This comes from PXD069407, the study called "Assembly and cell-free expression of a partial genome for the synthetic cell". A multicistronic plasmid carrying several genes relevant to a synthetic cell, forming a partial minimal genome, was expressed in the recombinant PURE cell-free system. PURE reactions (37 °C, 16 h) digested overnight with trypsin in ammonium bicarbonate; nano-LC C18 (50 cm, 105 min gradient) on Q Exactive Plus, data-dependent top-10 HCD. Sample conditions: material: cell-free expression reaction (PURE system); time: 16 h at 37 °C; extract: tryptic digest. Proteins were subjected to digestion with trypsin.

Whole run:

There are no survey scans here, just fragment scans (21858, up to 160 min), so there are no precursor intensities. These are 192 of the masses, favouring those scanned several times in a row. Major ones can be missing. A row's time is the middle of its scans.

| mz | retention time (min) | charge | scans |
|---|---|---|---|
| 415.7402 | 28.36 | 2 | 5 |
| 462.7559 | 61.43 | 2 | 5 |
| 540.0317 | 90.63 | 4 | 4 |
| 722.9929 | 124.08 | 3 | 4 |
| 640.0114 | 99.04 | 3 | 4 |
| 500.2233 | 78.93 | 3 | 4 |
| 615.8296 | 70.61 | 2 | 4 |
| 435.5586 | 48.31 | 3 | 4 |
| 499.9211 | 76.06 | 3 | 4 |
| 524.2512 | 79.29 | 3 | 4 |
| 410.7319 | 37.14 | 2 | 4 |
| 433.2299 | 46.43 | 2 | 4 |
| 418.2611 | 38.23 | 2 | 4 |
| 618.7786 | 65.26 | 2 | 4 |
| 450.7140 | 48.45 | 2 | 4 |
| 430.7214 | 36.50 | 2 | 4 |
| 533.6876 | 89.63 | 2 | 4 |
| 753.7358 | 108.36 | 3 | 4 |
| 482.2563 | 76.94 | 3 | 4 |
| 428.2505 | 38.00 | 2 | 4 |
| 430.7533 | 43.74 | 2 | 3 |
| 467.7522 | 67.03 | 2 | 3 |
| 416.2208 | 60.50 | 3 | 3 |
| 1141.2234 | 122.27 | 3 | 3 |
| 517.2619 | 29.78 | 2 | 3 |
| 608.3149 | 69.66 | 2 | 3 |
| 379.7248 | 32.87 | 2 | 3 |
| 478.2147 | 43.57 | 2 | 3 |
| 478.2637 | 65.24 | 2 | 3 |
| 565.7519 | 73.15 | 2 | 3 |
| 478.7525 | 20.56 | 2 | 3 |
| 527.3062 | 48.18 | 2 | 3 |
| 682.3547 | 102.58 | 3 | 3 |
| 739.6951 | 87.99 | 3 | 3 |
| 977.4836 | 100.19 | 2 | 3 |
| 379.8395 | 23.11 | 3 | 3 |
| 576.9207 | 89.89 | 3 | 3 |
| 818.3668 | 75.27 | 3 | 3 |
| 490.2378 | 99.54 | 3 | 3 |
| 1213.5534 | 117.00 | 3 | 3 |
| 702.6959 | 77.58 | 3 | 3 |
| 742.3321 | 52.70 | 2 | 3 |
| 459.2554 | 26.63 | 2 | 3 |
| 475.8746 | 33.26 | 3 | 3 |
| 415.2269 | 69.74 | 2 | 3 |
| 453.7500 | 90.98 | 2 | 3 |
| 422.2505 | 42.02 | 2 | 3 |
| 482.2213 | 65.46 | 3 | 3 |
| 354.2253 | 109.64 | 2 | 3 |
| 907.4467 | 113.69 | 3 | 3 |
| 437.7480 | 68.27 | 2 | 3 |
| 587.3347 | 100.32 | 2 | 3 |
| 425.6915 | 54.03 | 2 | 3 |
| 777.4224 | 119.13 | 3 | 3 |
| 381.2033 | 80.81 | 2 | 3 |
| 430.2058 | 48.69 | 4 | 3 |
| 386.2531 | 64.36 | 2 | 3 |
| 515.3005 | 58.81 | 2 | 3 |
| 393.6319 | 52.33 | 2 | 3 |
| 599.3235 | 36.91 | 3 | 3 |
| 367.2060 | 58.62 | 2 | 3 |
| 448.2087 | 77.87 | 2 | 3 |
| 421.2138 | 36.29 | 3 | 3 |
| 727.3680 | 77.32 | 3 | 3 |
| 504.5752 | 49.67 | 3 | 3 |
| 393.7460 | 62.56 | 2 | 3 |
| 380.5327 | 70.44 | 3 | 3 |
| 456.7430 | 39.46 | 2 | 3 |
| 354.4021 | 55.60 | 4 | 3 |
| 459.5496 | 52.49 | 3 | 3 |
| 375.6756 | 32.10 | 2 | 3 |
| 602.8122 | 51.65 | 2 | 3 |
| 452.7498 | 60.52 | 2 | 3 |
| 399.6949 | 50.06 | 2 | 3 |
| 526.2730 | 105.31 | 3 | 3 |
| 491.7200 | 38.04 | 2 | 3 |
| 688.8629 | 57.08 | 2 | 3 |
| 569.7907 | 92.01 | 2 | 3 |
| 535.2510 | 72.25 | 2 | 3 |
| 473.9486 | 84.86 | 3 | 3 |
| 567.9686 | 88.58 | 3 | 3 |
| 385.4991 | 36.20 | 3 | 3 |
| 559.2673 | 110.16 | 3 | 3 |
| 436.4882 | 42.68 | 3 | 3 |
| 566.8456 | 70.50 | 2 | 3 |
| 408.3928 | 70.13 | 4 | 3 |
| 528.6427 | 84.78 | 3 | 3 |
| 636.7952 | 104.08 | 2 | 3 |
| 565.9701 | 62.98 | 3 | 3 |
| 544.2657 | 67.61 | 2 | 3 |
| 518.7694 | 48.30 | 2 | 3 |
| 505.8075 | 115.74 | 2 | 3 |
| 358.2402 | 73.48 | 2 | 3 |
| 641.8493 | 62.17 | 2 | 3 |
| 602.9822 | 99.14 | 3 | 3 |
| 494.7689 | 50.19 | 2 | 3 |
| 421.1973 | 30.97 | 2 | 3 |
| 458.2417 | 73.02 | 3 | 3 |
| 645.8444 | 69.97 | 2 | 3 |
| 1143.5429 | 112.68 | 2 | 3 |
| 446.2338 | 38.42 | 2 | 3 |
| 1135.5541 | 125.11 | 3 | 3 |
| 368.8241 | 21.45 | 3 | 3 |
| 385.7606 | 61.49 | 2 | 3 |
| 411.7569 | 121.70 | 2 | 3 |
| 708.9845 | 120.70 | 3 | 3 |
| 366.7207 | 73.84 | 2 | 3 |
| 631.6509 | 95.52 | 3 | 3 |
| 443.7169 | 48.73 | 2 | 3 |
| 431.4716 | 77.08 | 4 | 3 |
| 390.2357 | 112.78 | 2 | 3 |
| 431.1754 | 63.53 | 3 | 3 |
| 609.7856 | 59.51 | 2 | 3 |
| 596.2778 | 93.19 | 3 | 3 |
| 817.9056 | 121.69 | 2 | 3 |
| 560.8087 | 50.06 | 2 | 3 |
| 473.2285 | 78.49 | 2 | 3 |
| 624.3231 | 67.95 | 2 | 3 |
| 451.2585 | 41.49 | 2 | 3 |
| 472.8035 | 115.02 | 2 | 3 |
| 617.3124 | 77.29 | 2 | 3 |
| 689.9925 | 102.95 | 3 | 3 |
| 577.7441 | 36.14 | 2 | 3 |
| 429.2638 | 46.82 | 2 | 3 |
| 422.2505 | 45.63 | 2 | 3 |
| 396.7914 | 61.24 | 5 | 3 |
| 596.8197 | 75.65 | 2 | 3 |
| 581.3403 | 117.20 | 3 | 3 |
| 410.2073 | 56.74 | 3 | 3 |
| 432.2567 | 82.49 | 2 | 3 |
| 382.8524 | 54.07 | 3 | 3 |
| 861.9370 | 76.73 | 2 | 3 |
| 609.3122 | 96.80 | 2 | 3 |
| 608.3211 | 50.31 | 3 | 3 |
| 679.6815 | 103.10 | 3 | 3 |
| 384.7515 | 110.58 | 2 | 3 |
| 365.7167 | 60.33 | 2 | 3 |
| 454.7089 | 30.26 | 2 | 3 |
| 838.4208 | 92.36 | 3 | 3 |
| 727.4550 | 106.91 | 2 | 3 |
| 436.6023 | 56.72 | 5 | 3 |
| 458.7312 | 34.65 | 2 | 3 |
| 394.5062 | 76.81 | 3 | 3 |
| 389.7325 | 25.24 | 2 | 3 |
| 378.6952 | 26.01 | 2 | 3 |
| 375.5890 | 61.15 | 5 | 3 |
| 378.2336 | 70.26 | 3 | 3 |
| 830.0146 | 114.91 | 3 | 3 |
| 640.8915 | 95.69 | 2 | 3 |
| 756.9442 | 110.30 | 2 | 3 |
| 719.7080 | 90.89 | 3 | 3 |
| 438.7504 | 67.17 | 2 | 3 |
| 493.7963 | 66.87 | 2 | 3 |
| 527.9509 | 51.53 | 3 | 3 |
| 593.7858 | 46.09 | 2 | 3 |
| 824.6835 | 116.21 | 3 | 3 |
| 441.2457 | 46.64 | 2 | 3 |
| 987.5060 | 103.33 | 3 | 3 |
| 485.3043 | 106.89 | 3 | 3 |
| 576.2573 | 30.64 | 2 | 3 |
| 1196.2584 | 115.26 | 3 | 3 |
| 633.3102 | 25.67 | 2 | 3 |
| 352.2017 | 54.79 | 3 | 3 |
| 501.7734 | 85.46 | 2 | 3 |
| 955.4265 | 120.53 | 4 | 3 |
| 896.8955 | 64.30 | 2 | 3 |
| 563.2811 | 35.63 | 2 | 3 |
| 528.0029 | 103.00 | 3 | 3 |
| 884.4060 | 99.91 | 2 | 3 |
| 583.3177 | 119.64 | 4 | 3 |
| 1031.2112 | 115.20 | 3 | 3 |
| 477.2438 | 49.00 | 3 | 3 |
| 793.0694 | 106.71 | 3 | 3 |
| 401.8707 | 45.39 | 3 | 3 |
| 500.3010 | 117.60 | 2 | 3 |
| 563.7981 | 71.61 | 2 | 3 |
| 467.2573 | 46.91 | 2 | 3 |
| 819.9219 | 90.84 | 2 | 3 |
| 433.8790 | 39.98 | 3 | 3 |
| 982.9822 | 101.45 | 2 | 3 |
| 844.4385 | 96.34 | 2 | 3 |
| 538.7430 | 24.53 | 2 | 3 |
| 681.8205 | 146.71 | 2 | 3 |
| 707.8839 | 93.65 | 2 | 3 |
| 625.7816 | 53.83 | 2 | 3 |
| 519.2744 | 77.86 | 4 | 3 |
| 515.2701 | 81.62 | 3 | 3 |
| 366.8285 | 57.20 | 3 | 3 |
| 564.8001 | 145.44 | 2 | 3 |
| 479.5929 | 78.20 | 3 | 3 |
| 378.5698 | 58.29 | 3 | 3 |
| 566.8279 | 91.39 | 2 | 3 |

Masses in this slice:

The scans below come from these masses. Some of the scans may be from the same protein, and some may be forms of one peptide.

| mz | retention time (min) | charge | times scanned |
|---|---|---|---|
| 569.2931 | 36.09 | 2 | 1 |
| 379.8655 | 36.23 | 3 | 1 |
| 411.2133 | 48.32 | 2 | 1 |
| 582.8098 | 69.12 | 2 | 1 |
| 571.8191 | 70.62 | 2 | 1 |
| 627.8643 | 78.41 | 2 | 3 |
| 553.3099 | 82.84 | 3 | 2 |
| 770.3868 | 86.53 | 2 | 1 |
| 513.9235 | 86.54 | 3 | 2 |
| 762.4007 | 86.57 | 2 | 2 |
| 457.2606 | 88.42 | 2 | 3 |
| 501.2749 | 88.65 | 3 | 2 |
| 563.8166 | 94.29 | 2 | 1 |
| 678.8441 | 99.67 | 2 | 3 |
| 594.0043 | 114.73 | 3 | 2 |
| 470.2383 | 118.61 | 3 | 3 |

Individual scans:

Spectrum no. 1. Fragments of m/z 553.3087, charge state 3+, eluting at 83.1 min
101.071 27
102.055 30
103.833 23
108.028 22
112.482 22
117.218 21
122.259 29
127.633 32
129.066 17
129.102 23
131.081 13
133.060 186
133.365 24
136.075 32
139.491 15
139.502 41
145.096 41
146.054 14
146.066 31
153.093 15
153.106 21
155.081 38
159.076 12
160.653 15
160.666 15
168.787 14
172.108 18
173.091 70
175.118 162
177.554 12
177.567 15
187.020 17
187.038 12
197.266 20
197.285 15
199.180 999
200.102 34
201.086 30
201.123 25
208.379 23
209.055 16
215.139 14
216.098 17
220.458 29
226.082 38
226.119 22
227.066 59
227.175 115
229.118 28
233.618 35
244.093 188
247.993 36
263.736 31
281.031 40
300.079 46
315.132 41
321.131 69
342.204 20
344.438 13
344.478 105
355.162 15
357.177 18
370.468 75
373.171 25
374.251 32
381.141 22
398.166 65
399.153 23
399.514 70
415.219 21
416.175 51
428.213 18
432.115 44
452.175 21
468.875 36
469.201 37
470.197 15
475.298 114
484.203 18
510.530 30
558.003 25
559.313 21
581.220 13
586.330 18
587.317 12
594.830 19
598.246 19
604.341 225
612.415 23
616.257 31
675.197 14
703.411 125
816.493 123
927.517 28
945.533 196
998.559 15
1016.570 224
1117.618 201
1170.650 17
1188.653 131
First choice: LIDQATAEIVETAKR 0.99
Ions assigned: 175.118 is y1+, 374.251 is y3+, 475.298 is y4+, 604.341 is y5+, 703.411 is y6+, 816.493 is y7+, 945.533 is y8+, 1016.570 is y9+, 1117.618 is y10+, 559.313 is y10++, 1188.653 is y11+, 594.830 is y11++, 227.175 is b2+, 342.204 is b3+, 586.330 is y5-H2O+, 587.317 is y5-NH3+, 927.517 is y8-H2O+, 998.559 is y9-H2O+, 1170.650 is y11-H2O+, 199.180 is a2+, 145.096 is AT-CO internal, 155.081 is AT-H2O internal, 172.108 is QA-CO internal, 173.091 is AT internal, 200.102 is QA internal, 201.086 is AE internal, 201.123 is ID-CO internal, 216.098 is DQ-CO internal, 229.118 is ID internal, 244.093 is DQ internal, 315.132 is DQA internal, 357.177 is IDQ internal, 373.171 is ATAE internal, 415.219 is TAEI internal, 416.175 is DQAT internal, 428.213 is IDQA internal, 101.071 is Q immonium, 102.055 is E immonium

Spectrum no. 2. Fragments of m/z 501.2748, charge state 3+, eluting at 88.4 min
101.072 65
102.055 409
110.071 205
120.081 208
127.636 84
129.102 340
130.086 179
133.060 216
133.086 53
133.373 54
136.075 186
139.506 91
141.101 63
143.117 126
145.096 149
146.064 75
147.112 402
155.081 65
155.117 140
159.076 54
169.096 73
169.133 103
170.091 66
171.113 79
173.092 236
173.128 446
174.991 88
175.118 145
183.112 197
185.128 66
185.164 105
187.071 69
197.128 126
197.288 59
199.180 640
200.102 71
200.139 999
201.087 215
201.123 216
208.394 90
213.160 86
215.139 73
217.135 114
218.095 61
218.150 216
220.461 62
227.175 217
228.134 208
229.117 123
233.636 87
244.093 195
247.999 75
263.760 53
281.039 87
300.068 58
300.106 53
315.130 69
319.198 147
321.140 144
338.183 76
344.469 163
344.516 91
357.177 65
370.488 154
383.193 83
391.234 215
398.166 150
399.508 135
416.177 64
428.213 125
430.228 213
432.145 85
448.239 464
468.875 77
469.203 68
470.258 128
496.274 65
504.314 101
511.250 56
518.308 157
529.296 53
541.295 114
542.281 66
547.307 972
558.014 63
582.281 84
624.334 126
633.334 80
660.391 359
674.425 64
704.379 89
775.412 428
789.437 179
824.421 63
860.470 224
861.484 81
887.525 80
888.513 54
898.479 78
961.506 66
Against scan 1, the neutral mass is about 156.10 Da lighter. The peaks in common include scan 1's b2+. Moved by the same mass: scan 1's y3+ to 218.150 (y2+ here), y4+ to 319.198 (y3+ here), y5+ to 448.239 (y4+ here), y6+ to 547.307 (y5+ here), y7+ to 660.391 (y6+ here).
First choice: LIDQATAEIVETAK 0.99
Ions assigned: 147.112 is y1+, 218.150 is y2+, 319.198 is y3+, 448.239 is y4+, 547.307 is y5+, 660.391 is y6+, 789.437 is y7+, 860.470 is y8+, 961.506 is y9+, 227.175 is b2+, 470.258 is b4+, 541.295 is b5+, 129.102 is y1-H2O+, 130.086 is y1-NH3+, 200.139 is y2-H2O+, 201.123 is y2-NH3+, 430.228 is y4-H2O+, 529.296 is y5-H2O+, 624.334 is b6-H2O+, 824.421 is b8-H2O+, 199.180 is a2+, 315.130 is DQA internal, 357.177 is IDQ internal, 416.177 is DQAT internal, 428.213 is IDQA internal, 101.072 is Q immonium, 102.055 is E immonium

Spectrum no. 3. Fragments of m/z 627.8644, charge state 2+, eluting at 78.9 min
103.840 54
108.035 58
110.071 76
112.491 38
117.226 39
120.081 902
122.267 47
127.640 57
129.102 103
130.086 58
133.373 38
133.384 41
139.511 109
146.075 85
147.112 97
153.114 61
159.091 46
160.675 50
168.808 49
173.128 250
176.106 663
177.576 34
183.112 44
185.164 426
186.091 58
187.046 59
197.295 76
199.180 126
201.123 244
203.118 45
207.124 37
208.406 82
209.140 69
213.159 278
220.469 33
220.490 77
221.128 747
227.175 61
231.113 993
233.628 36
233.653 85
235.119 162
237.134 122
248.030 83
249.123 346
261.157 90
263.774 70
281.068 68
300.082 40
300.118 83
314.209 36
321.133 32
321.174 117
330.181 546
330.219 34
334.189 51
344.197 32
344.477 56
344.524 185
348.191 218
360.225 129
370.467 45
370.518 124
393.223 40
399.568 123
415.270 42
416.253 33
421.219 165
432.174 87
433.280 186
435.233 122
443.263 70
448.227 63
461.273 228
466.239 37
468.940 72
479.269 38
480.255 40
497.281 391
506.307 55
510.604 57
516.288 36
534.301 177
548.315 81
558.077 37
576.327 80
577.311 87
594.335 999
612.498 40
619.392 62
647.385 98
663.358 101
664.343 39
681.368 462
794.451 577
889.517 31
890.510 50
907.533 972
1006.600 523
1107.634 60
First choice: FTVLISPHVNK 0.99
Ions assigned: 147.112 is y1+, 261.157 is y2+, 360.225 is y3+, 497.281 is y4+, 594.335 is y5+, 681.368 is y6+, 794.451 is y7+, 907.533 is y8+, 1006.600 is y9+, 1107.634 is y10+, 249.123 is b2+, 348.191 is b3+, 461.273 is b4+, 129.102 is y1-H2O+, 130.086 is y1-NH3+, 479.269 is y4-H2O+, 480.255 is y4-NH3+, 577.311 is y5-NH3+, 663.358 is y6-H2O+, 664.343 is y6-NH3+, 889.517 is y8-H2O+, 890.510 is y8-NH3+, 231.113 is b2-H2O+, 330.181 is b3-H2O+, 443.263 is b4-H2O+, 221.128 is a2+, 433.280 is a4+, 173.128 is TV-CO internal, 183.112 is TV-H2O internal, 185.164 is VL-CO internal, 199.180 is LI-CO internal, 201.123 is TV internal, 207.124 is PH-CO internal, 209.140 is HV-CO internal, 213.159 is VL internal, 227.175 is LI internal, 235.119 is PH internal, 237.134 is HV internal, 314.209 is TVL internal, 334.189 is PHV internal, 421.219 is SPHV internal, 435.233 is ISPH internal, 448.227 is PHVN internal, 110.071 is H immonium, 120.081 is F immonium

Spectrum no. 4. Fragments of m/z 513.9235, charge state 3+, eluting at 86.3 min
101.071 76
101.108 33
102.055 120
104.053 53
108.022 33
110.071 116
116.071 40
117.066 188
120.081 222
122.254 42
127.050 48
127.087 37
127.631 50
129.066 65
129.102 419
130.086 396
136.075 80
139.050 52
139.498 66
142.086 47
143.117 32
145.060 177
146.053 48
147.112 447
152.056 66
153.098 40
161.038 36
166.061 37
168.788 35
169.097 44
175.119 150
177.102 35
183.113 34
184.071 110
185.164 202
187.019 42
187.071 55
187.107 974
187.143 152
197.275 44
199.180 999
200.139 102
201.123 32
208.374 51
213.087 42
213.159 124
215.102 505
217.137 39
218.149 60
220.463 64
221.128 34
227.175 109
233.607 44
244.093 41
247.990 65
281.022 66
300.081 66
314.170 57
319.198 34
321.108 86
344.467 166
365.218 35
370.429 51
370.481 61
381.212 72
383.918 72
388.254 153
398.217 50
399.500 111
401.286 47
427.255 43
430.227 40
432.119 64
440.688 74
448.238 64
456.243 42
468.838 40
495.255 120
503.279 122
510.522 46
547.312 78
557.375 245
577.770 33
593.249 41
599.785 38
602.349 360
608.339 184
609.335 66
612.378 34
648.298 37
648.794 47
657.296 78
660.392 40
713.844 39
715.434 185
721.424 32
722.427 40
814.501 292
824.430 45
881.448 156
Compared with scan 2, the neutral mass is about 37.95 Da heavier. Shared peaks include scan 2's b2+, y1+, y2+, y3+, y4+, y5+ and y6+.
First choice: LIDQATAEIVETAK plus a calcium ion in place of two protons (+37.947 Da), site not determined 0.90
Ions assigned: 147.112 is y1+, 218.149 is y2+, 319.198 is y3+, 448.238 is y4+, 547.312 is y5+, 660.392 is y6+, 599.785 is y11++, 657.296 is y12++, 713.844 is y13++, 227.175 is b2+, 129.102 is y1-H2O+, 130.086 is y1-NH3+, 200.139 is y2-H2O+, 201.123 is y2-NH3+, 430.227 is y4-H2O+, 648.298 is y12-H2O++, 648.794 is y12-NH3++, 199.180 is a2+, 101.071 is Q immonium, 101.108 is K immonium, 102.055 is E immonium

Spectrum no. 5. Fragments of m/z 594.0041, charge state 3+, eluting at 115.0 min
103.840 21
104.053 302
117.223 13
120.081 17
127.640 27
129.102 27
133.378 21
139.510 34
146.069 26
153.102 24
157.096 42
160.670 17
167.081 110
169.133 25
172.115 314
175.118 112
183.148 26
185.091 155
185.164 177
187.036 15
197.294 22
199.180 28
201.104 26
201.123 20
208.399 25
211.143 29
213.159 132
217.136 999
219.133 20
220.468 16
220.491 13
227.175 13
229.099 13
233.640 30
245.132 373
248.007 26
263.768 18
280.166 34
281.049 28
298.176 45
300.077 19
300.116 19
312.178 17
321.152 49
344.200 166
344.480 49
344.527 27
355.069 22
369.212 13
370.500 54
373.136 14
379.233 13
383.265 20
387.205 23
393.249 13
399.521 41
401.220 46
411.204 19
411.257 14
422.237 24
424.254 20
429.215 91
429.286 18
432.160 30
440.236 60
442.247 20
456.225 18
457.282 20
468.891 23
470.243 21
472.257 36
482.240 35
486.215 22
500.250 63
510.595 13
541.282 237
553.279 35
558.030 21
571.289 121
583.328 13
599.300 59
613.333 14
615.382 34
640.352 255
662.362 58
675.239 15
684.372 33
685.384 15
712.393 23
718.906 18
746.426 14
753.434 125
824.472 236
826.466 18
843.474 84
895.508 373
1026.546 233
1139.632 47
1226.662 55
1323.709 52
First choice: no peptide assigned

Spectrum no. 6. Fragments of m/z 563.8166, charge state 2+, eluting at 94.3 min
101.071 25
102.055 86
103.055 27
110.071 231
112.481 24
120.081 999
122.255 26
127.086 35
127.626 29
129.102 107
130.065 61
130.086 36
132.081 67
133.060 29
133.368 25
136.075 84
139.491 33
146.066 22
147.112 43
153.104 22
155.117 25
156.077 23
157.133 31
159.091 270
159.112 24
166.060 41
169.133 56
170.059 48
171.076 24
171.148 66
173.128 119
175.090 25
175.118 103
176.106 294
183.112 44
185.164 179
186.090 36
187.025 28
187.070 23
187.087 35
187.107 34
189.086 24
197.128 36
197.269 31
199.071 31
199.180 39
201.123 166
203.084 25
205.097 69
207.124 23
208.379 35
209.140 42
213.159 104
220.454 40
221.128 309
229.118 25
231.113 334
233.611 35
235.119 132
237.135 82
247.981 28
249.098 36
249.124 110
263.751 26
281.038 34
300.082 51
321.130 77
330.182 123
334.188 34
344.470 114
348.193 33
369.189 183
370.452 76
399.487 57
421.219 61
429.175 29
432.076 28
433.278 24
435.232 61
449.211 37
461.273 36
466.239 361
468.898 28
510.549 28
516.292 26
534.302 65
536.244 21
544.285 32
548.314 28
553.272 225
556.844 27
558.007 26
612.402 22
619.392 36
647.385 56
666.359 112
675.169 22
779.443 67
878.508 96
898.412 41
Against scan 3, the neutral mass is about 128.10 Da lighter. Shared peaks include scan 3's b2+, b3+ and b4+. Shifted by that mass: that scan's y2+ to 133.060 (y1+ here), y4+ to 369.189 (y3+ here), y5+ to 466.239 (y4+ here), y6+ to 553.272 (y5+ here), y7+ to 666.359 (y6+ here).
First choice: FTVLISPHVN 0.99
Ions assigned: 133.060 is y1+, 369.189 is y3+, 466.239 is y4+, 553.272 is y5+, 666.359 is y6+, 779.443 is y7+, 878.508 is y8+, 249.124 is b2+, 348.193 is b3+, 461.273 is b4+, 449.211 is y4-NH3+, 536.244 is y5-NH3+, 231.113 is b2-H2O+, 330.182 is b3-H2O+, 221.128 is a2+, 433.278 is a4+, 173.128 is TV-CO internal, 183.112 is TV-H2O internal, 185.164 is VL-CO internal, 201.123 is TV internal, 207.124 is PH-CO internal, 209.140 is HV-CO internal, 213.159 is VL internal, 235.119 is PH internal, 237.135 is HV internal, 334.188 is PHV internal, 421.219 is SPHV internal, 435.232 is ISPH internal, 110.071 is H immonium, 120.081 is F immonium

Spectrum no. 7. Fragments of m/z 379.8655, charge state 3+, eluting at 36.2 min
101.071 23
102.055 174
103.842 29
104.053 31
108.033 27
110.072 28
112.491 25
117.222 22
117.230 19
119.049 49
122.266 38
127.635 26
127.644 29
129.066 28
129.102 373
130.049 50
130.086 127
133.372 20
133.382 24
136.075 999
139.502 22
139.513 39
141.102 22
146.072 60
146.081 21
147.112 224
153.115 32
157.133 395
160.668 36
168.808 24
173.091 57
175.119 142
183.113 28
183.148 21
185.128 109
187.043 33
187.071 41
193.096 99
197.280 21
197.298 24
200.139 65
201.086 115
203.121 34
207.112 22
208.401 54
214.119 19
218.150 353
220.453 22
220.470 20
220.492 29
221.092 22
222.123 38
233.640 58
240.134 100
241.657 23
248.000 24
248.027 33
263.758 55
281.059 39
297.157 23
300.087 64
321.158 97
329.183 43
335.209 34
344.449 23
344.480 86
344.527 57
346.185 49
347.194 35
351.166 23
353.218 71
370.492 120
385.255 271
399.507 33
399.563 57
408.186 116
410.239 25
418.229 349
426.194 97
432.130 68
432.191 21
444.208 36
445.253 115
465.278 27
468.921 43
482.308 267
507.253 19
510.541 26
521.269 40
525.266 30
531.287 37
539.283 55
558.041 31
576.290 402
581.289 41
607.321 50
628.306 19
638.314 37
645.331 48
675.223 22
First choice: EKLEGYAEAK 0.99
Ions assigned: 147.112 is y1+, 218.150 is y2+, 347.194 is y3+, 418.229 is y4+, 581.289 is y5+, 638.314 is y6+, 129.102 is y1-H2O+, 130.086 is y1-NH3+, 200.139 is y2-H2O+, 329.183 is y3-H2O+, 240.134 is b2-H2O+, 353.218 is b3-H2O+, 539.283 is b5-H2O+, 102.055 is a1+, 136.075 is Y immonium

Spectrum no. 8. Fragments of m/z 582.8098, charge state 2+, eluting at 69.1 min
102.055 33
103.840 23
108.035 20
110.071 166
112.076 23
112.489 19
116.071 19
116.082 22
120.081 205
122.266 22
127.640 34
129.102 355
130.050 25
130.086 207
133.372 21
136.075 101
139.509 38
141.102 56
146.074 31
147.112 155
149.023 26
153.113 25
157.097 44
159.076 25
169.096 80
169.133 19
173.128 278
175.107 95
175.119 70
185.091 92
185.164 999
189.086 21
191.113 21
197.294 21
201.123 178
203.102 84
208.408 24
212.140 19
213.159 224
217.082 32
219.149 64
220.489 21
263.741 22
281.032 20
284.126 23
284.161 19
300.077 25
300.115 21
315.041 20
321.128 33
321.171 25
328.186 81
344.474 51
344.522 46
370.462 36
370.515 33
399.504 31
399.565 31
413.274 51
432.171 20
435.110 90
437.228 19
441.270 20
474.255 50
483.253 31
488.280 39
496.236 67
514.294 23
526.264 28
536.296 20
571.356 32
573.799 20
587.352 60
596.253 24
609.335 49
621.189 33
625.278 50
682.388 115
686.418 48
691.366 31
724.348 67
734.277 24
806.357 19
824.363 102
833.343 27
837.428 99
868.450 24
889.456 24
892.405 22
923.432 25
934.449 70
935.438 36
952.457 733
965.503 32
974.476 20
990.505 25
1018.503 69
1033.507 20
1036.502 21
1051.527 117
First choice: LVDIVEPTEK with a sodium ion in place of a proton (+21.982 Da); the site is not settled 0.90
Ions assigned: 147.112 is y1+, 474.255 is y4+, 625.278 is y5+, 724.348 is y6+, 837.428 is y7+, 952.457 is y8+, 1051.527 is y9+, 526.264 is y9++, 213.159 is b2+, 328.186 is b3+, 441.270 is b4+, 691.366 is b6+, 889.456 is b8+, 1018.503 is b9+, 129.102 is y1-H2O+, 130.086 is y1-NH3+, 934.449 is y8-H2O+, 935.438 is y8-NH3+, 1033.507 is y9-H2O+, 185.164 is a2+, 413.274 is a4+, 990.505 is a9+, 573.799 is precursor-H2O++, 102.055 is E immonium

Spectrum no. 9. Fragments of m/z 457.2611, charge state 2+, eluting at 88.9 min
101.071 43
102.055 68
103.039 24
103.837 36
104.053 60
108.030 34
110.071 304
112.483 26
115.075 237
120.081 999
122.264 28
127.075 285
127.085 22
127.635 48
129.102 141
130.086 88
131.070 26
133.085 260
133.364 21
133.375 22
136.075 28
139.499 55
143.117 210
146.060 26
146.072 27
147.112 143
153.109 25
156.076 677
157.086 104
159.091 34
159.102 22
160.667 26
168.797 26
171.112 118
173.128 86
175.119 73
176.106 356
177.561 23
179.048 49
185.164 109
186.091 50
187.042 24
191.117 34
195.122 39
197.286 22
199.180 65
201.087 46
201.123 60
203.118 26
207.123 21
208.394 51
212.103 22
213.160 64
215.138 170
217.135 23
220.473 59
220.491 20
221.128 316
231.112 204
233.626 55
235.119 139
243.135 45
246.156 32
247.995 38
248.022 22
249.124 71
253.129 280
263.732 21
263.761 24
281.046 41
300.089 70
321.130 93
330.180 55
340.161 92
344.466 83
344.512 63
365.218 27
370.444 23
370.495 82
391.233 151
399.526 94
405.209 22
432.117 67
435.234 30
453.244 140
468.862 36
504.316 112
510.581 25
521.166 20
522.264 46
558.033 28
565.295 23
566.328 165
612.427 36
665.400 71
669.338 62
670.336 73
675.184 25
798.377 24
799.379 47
Against scan 6, the neutral mass is about 213.11 Da lighter. The peaks in common include scan 6's b2+. Shifted by that mass: scan 6's y3+ to 156.076 (y1+ here), y4+ to 253.129 (y2+ here), y5+ to 340.161 (y3+ here), y6+ to 453.244 (y4+ here), y7+ to 566.328 (y5+ here).
First choice: FTVLISPH 0.99
Ions assigned: 156.076 is y1+, 253.129 is y2+, 340.161 is y3+, 453.244 is y4+, 566.328 is y5+, 665.400 is y6+, 249.124 is b2+, 235.119 is y2-H2O+, 435.234 is y4-H2O+, 231.112 is b2-H2O+, 330.180 is b3-H2O+, 221.128 is a2+, 110.071 is H immonium, 120.081 is F immonium

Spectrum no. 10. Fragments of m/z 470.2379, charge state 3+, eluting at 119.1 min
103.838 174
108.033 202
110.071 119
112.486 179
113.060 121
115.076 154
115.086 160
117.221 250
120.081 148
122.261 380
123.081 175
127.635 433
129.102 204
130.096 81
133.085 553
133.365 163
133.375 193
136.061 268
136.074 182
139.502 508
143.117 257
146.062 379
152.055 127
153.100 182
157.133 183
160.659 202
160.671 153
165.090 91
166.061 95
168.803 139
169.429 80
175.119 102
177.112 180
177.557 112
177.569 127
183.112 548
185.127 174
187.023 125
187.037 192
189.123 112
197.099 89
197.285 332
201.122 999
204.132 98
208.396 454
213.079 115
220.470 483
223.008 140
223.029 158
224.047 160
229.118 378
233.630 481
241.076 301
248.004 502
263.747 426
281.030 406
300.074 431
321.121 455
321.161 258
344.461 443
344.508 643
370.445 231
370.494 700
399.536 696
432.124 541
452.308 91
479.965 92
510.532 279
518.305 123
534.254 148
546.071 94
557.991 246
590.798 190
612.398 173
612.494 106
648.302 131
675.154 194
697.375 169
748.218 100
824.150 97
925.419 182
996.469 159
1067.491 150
First choice: LDLAAGVDVQISLG with a calcium ion in place of two protons (+37.947 Da); the site is not settled 0.40; something else 0.60
Ions assigned: 189.123 is y2+, 925.419 is y9+, 996.469 is y10+, 1067.491 is y11+, 229.118 is b2+, 201.122 is a2+

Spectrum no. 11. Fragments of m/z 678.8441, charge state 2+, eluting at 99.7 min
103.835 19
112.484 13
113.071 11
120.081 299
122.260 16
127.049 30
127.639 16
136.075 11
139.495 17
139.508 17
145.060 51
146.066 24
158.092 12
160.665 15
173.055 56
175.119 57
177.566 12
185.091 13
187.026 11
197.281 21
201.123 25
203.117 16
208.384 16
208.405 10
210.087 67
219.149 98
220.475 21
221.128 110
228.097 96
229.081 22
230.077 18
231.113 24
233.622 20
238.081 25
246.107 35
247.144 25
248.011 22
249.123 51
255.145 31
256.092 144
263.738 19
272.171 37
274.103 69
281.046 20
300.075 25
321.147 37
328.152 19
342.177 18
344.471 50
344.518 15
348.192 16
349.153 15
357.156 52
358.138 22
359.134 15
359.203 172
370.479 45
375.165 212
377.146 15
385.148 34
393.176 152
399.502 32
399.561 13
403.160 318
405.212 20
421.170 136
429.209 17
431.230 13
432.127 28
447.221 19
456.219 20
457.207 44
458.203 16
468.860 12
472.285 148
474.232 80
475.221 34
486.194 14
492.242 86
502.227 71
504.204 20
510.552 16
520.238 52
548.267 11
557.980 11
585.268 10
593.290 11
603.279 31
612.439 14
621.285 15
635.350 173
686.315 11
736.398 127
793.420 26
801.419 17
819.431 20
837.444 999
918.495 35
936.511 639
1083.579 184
First choice: ASDFVLAVESYR 0.75; something else 0.25
Ions assigned: 175.119 is y1+, 837.444 is y7+, 936.511 is y8+, 1083.579 is y9+, 274.103 is b3+, 421.170 is b4+, 520.238 is b5+, 158.092 is y1-NH3+, 819.431 is y7-H2O+, 918.495 is y8-H2O+, 256.092 is b3-H2O+, 403.160 is b4-H2O+, 502.227 is b5-H2O+, 246.107 is a3+, 393.176 is a4+, 492.242 is a5+, 219.149 is FV-CO internal, 247.144 is FV internal, 120.081 is F immonium, 136.075 is Y immonium

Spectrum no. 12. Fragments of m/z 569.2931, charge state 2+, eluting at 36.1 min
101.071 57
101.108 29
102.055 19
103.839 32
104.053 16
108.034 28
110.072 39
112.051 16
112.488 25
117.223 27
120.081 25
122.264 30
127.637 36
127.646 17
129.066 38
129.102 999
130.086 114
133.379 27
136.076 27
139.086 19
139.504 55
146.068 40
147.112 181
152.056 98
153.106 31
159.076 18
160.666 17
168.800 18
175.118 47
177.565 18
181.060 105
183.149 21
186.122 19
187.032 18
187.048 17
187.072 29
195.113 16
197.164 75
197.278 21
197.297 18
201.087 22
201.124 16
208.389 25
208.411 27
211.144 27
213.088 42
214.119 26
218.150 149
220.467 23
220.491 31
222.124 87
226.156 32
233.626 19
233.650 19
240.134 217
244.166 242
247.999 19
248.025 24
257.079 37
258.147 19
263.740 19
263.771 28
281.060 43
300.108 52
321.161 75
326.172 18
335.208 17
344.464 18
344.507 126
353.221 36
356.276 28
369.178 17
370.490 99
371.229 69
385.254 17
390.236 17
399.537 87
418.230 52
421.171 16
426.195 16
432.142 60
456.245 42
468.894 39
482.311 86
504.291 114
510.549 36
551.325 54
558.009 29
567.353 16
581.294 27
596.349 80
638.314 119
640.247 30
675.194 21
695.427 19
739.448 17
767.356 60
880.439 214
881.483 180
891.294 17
The same neutral mass as scan 7, in a different charge state and at about the same time. Shared peaks include scan 7's y1+, y2+, y4+, y5+ and y6+.
First choice: EKLEGYAEAK 0.99
Ions assigned: 147.112 is y1+, 218.150 is y2+, 418.230 is y4+, 581.294 is y5+, 638.314 is y6+, 767.356 is y7+, 880.439 is y8+, 258.147 is b2+, 371.229 is b3+, 129.102 is y1-H2O+, 130.086 is y1-NH3+, 201.124 is y2-NH3+, 240.134 is b2-H2O+, 353.221 is b3-H2O+, 102.055 is a1+, 421.171 is EGYA internal, 101.108 is K immonium, 136.076 is Y immonium
Further peaks fit a co-eluting peptide: EKGEVNPPLR, charge 2, m/z 569.81; its peaks: 175.118 is y1+, 385.254 is y3+, 482.311 is y4+, 596.349 is y5+, 881.483 is y8+

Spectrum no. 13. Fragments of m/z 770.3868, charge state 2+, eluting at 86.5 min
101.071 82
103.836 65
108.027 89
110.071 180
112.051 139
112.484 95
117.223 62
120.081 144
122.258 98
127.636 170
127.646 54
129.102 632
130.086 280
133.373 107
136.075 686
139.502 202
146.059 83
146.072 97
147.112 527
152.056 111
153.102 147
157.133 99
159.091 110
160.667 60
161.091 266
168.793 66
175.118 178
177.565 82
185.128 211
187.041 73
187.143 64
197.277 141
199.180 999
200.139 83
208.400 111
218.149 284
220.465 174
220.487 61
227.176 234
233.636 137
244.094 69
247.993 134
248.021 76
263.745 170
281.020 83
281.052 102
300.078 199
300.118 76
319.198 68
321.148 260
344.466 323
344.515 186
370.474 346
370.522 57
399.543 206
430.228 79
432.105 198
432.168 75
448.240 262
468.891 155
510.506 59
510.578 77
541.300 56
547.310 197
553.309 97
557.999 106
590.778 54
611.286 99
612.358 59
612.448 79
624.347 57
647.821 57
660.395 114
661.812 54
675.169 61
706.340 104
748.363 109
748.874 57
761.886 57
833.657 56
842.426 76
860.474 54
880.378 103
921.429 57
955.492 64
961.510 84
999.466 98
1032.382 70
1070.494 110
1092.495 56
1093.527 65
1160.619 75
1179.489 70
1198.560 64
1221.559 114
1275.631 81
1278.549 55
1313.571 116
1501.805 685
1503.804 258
Against scan 2, the neutral mass is about 37.96 Da heavier. The peaks in common include that scan's b2+, b5+, y1+, y2+, y3+, y4+, y5+ and y6+. Moved by the same mass: scan 2's y9+ to 999.466.
First choice: LIDQATAEIVETAK, carrying a potassium ion in place of a proton (+37.956 Da) at an undetermined site 0.90
Ions assigned: 147.112 is y1+, 218.149 is y2+, 319.198 is y3+, 448.240 is y4+, 547.310 is y5+, 660.395 is y6+, 999.466 is y9+, 1070.494 is y10+, 1198.560 is y11+, 227.176 is b2+, 541.300 is b5+, 880.378 is b8+, 1221.559 is b11+, 129.102 is y1-H2O+, 130.086 is y1-NH3+, 200.139 is y2-H2O+, 430.228 is y4-H2O+, 590.778 is y11-H2O++, 624.347 is b6-H2O+, 199.180 is a2+, 761.886 is precursor-NH3++, 101.071 is Q immonium

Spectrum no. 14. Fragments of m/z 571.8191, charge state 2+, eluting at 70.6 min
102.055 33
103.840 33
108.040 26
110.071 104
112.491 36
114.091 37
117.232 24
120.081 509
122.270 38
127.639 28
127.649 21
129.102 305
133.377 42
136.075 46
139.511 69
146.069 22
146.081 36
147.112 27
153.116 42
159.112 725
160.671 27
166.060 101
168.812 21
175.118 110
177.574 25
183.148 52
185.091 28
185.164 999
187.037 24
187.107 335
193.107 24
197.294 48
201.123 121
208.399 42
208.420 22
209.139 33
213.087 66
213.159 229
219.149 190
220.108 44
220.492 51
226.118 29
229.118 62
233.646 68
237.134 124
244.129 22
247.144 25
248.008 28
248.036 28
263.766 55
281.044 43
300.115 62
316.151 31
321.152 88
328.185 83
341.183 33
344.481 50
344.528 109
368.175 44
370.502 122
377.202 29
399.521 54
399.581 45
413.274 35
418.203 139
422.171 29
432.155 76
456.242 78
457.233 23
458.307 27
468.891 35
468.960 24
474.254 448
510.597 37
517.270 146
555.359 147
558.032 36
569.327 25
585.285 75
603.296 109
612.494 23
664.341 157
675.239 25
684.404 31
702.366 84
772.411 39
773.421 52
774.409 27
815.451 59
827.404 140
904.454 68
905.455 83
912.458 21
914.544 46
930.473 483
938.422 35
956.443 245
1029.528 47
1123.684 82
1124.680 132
Relative to scan 8, this peptide measures about 21.98 Da lighter. Shared peaks include that scan's b2+, b3+, y1+ and y4+. Shifted by that mass: scan 8's y5+ to 603.296, y6+ to 702.366, y7+ to 815.451, y8+ to 930.473.
First choice: LVDIVEPTEK 0.99
Ions assigned: 147.112 is y1+, 377.202 is y3+, 474.254 is y4+, 603.296 is y5+, 702.366 is y6+, 815.451 is y7+, 930.473 is y8+, 213.159 is b2+, 328.185 is b3+, 129.102 is y1-H2O+, 456.242 is y4-H2O+, 585.285 is y5-H2O+, 912.458 is y8-H2O+, 185.164 is a2+, 102.055 is E immonium

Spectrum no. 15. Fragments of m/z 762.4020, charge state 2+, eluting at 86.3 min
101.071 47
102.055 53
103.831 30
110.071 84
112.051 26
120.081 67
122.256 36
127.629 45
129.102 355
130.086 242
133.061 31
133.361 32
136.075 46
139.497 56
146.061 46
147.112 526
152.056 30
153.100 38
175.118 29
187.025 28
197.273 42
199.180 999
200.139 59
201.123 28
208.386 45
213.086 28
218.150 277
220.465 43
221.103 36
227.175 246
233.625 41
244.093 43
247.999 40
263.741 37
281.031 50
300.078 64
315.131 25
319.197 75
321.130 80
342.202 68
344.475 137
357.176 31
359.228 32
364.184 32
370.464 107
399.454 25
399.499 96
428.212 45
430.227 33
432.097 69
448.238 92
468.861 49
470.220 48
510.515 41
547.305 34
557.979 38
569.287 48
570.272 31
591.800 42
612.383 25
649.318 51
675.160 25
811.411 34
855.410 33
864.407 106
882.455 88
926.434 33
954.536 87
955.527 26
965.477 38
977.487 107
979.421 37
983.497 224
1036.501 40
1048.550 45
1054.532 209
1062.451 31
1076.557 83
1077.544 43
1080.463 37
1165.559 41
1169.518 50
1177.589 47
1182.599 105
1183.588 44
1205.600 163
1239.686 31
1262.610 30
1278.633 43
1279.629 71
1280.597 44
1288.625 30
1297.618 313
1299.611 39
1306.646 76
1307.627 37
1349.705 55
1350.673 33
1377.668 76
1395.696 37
Against scan 2, this peptide measures about 21.99 Da heavier. The peaks in common include that scan's b2+, y1+, y2+, y3+, y4+ and y5+. Moved by the same mass: that scan's y7+ to 811.411, y8+ to 882.455, y9+ to 983.497.
First choice: LIDQATAEIVETAK with a sodium ion in place of a proton (+21.982 Da) (unlocalised) 0.90
Ions assigned: 147.112 is y1+, 218.150 is y2+, 319.197 is y3+, 448.238 is y4+, 547.305 is y5+, 811.411 is y7+, 882.455 is y8+, 983.497 is y9+, 1054.532 is y10+, 1182.599 is y11+, 591.800 is y11++, 1297.618 is y12+, 649.318 is y12++, 227.175 is b2+, 342.202 is b3+, 864.407 is b8+, 977.487 is b9+, 1076.557 is b10+, 1205.600 is b11+, 1306.646 is b12+, 1377.668 is b13+, 129.102 is y1-H2O+, 130.086 is y1-NH3+, 200.139 is y2-H2O+, 201.123 is y2-NH3+, 430.227 is y4-H2O+, 965.477 is y9-H2O+, 1165.559 is y11-NH3+, 1280.597 is y12-NH3+, 1288.625 is b12-H2O+, 199.180 is a2+, 244.093 is DQ internal, 315.131 is DQA internal, 357.176 is IDQ internal, 364.184 is E(na)IV internal, 428.212 is IDQA internal, 101.071 is Q immonium, 102.055 is E immonium

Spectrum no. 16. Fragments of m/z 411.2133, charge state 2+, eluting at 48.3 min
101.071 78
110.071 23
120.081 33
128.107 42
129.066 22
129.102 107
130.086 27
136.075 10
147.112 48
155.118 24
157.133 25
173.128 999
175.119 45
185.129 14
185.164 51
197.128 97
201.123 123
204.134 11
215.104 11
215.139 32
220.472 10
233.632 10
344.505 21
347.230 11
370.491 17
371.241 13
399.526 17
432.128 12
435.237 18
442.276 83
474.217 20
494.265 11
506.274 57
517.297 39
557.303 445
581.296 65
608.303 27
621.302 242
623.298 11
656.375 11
First choice: TVDALM(ox)R 0.99
Ions assigned: 175.119 is y1+, 435.237 is y3+, 506.274 is y4+, 621.302 is y5+, 201.123 is b2+, 371.241 is y3-CH4SO+, 442.276 is y4-CH4SO+, 557.303 is y5-CH4SO+, 656.375 is y6-CH4SO+, 173.128 is a2+, 157.133 is AL-CO internal, 185.129 is AL internal, 215.104 is VD internal

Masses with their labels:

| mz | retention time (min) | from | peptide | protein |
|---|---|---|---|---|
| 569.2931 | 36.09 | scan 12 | EKLEGYAEAK | valS |
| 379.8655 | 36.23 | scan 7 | EKLEGYAEAK | valS |
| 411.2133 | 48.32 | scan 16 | TVDALM(ox)R | rpsJ |
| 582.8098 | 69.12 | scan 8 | LVDIVEPTEK plus a sodium ion in place of a proton (+21.982 Da), site not determined | rpsJ |
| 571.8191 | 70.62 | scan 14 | LVDIVEPTEK | rpsJ |
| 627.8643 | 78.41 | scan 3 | FTVLISPHVNK | rpsJ |
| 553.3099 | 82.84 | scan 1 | LIDQATAEIVETAKR | rpsJ |
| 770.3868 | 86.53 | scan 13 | LIDQATAEIVETAK, carrying a potassium ion in place of a proton (+37.956 Da) at an undetermined site | rpsJ |
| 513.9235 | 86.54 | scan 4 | LIDQATAEIVETAK + a calcium ion in place of two protons (+37.947 Da) (site open) | rpsJ |
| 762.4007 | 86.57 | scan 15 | LIDQATAEIVETAK + a sodium ion in place of a proton (+21.982 Da) (site open) | rpsJ |
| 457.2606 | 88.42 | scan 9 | FTVLISPH | rpsJ |
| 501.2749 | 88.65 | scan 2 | LIDQATAEIVETAK | rpsJ |
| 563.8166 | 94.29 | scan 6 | FTVLISPHVN | rpsJ |
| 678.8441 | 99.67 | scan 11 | ASDFVLAVESYR (uncertain) | - |
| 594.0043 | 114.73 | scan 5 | unassigned | - |
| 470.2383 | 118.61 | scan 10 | LDLAAGVDVQISLG, carrying a calcium ion in place of two protons (+37.947 Da) at an undetermined site (only a guess) | rpsJ, if the peptide is right |

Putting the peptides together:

- Scans 1, 2, 3, 4, 6, 8, 9, 13, 14, 15 and 16: 7 peptides of Small ribosomal subunit protein uS10 (rpsJ, P0A7R7, Escherichia coli). These scans cover residues 17-31, 49-59 and 73-89 of its 103 residues. Scan 10 may belong here too.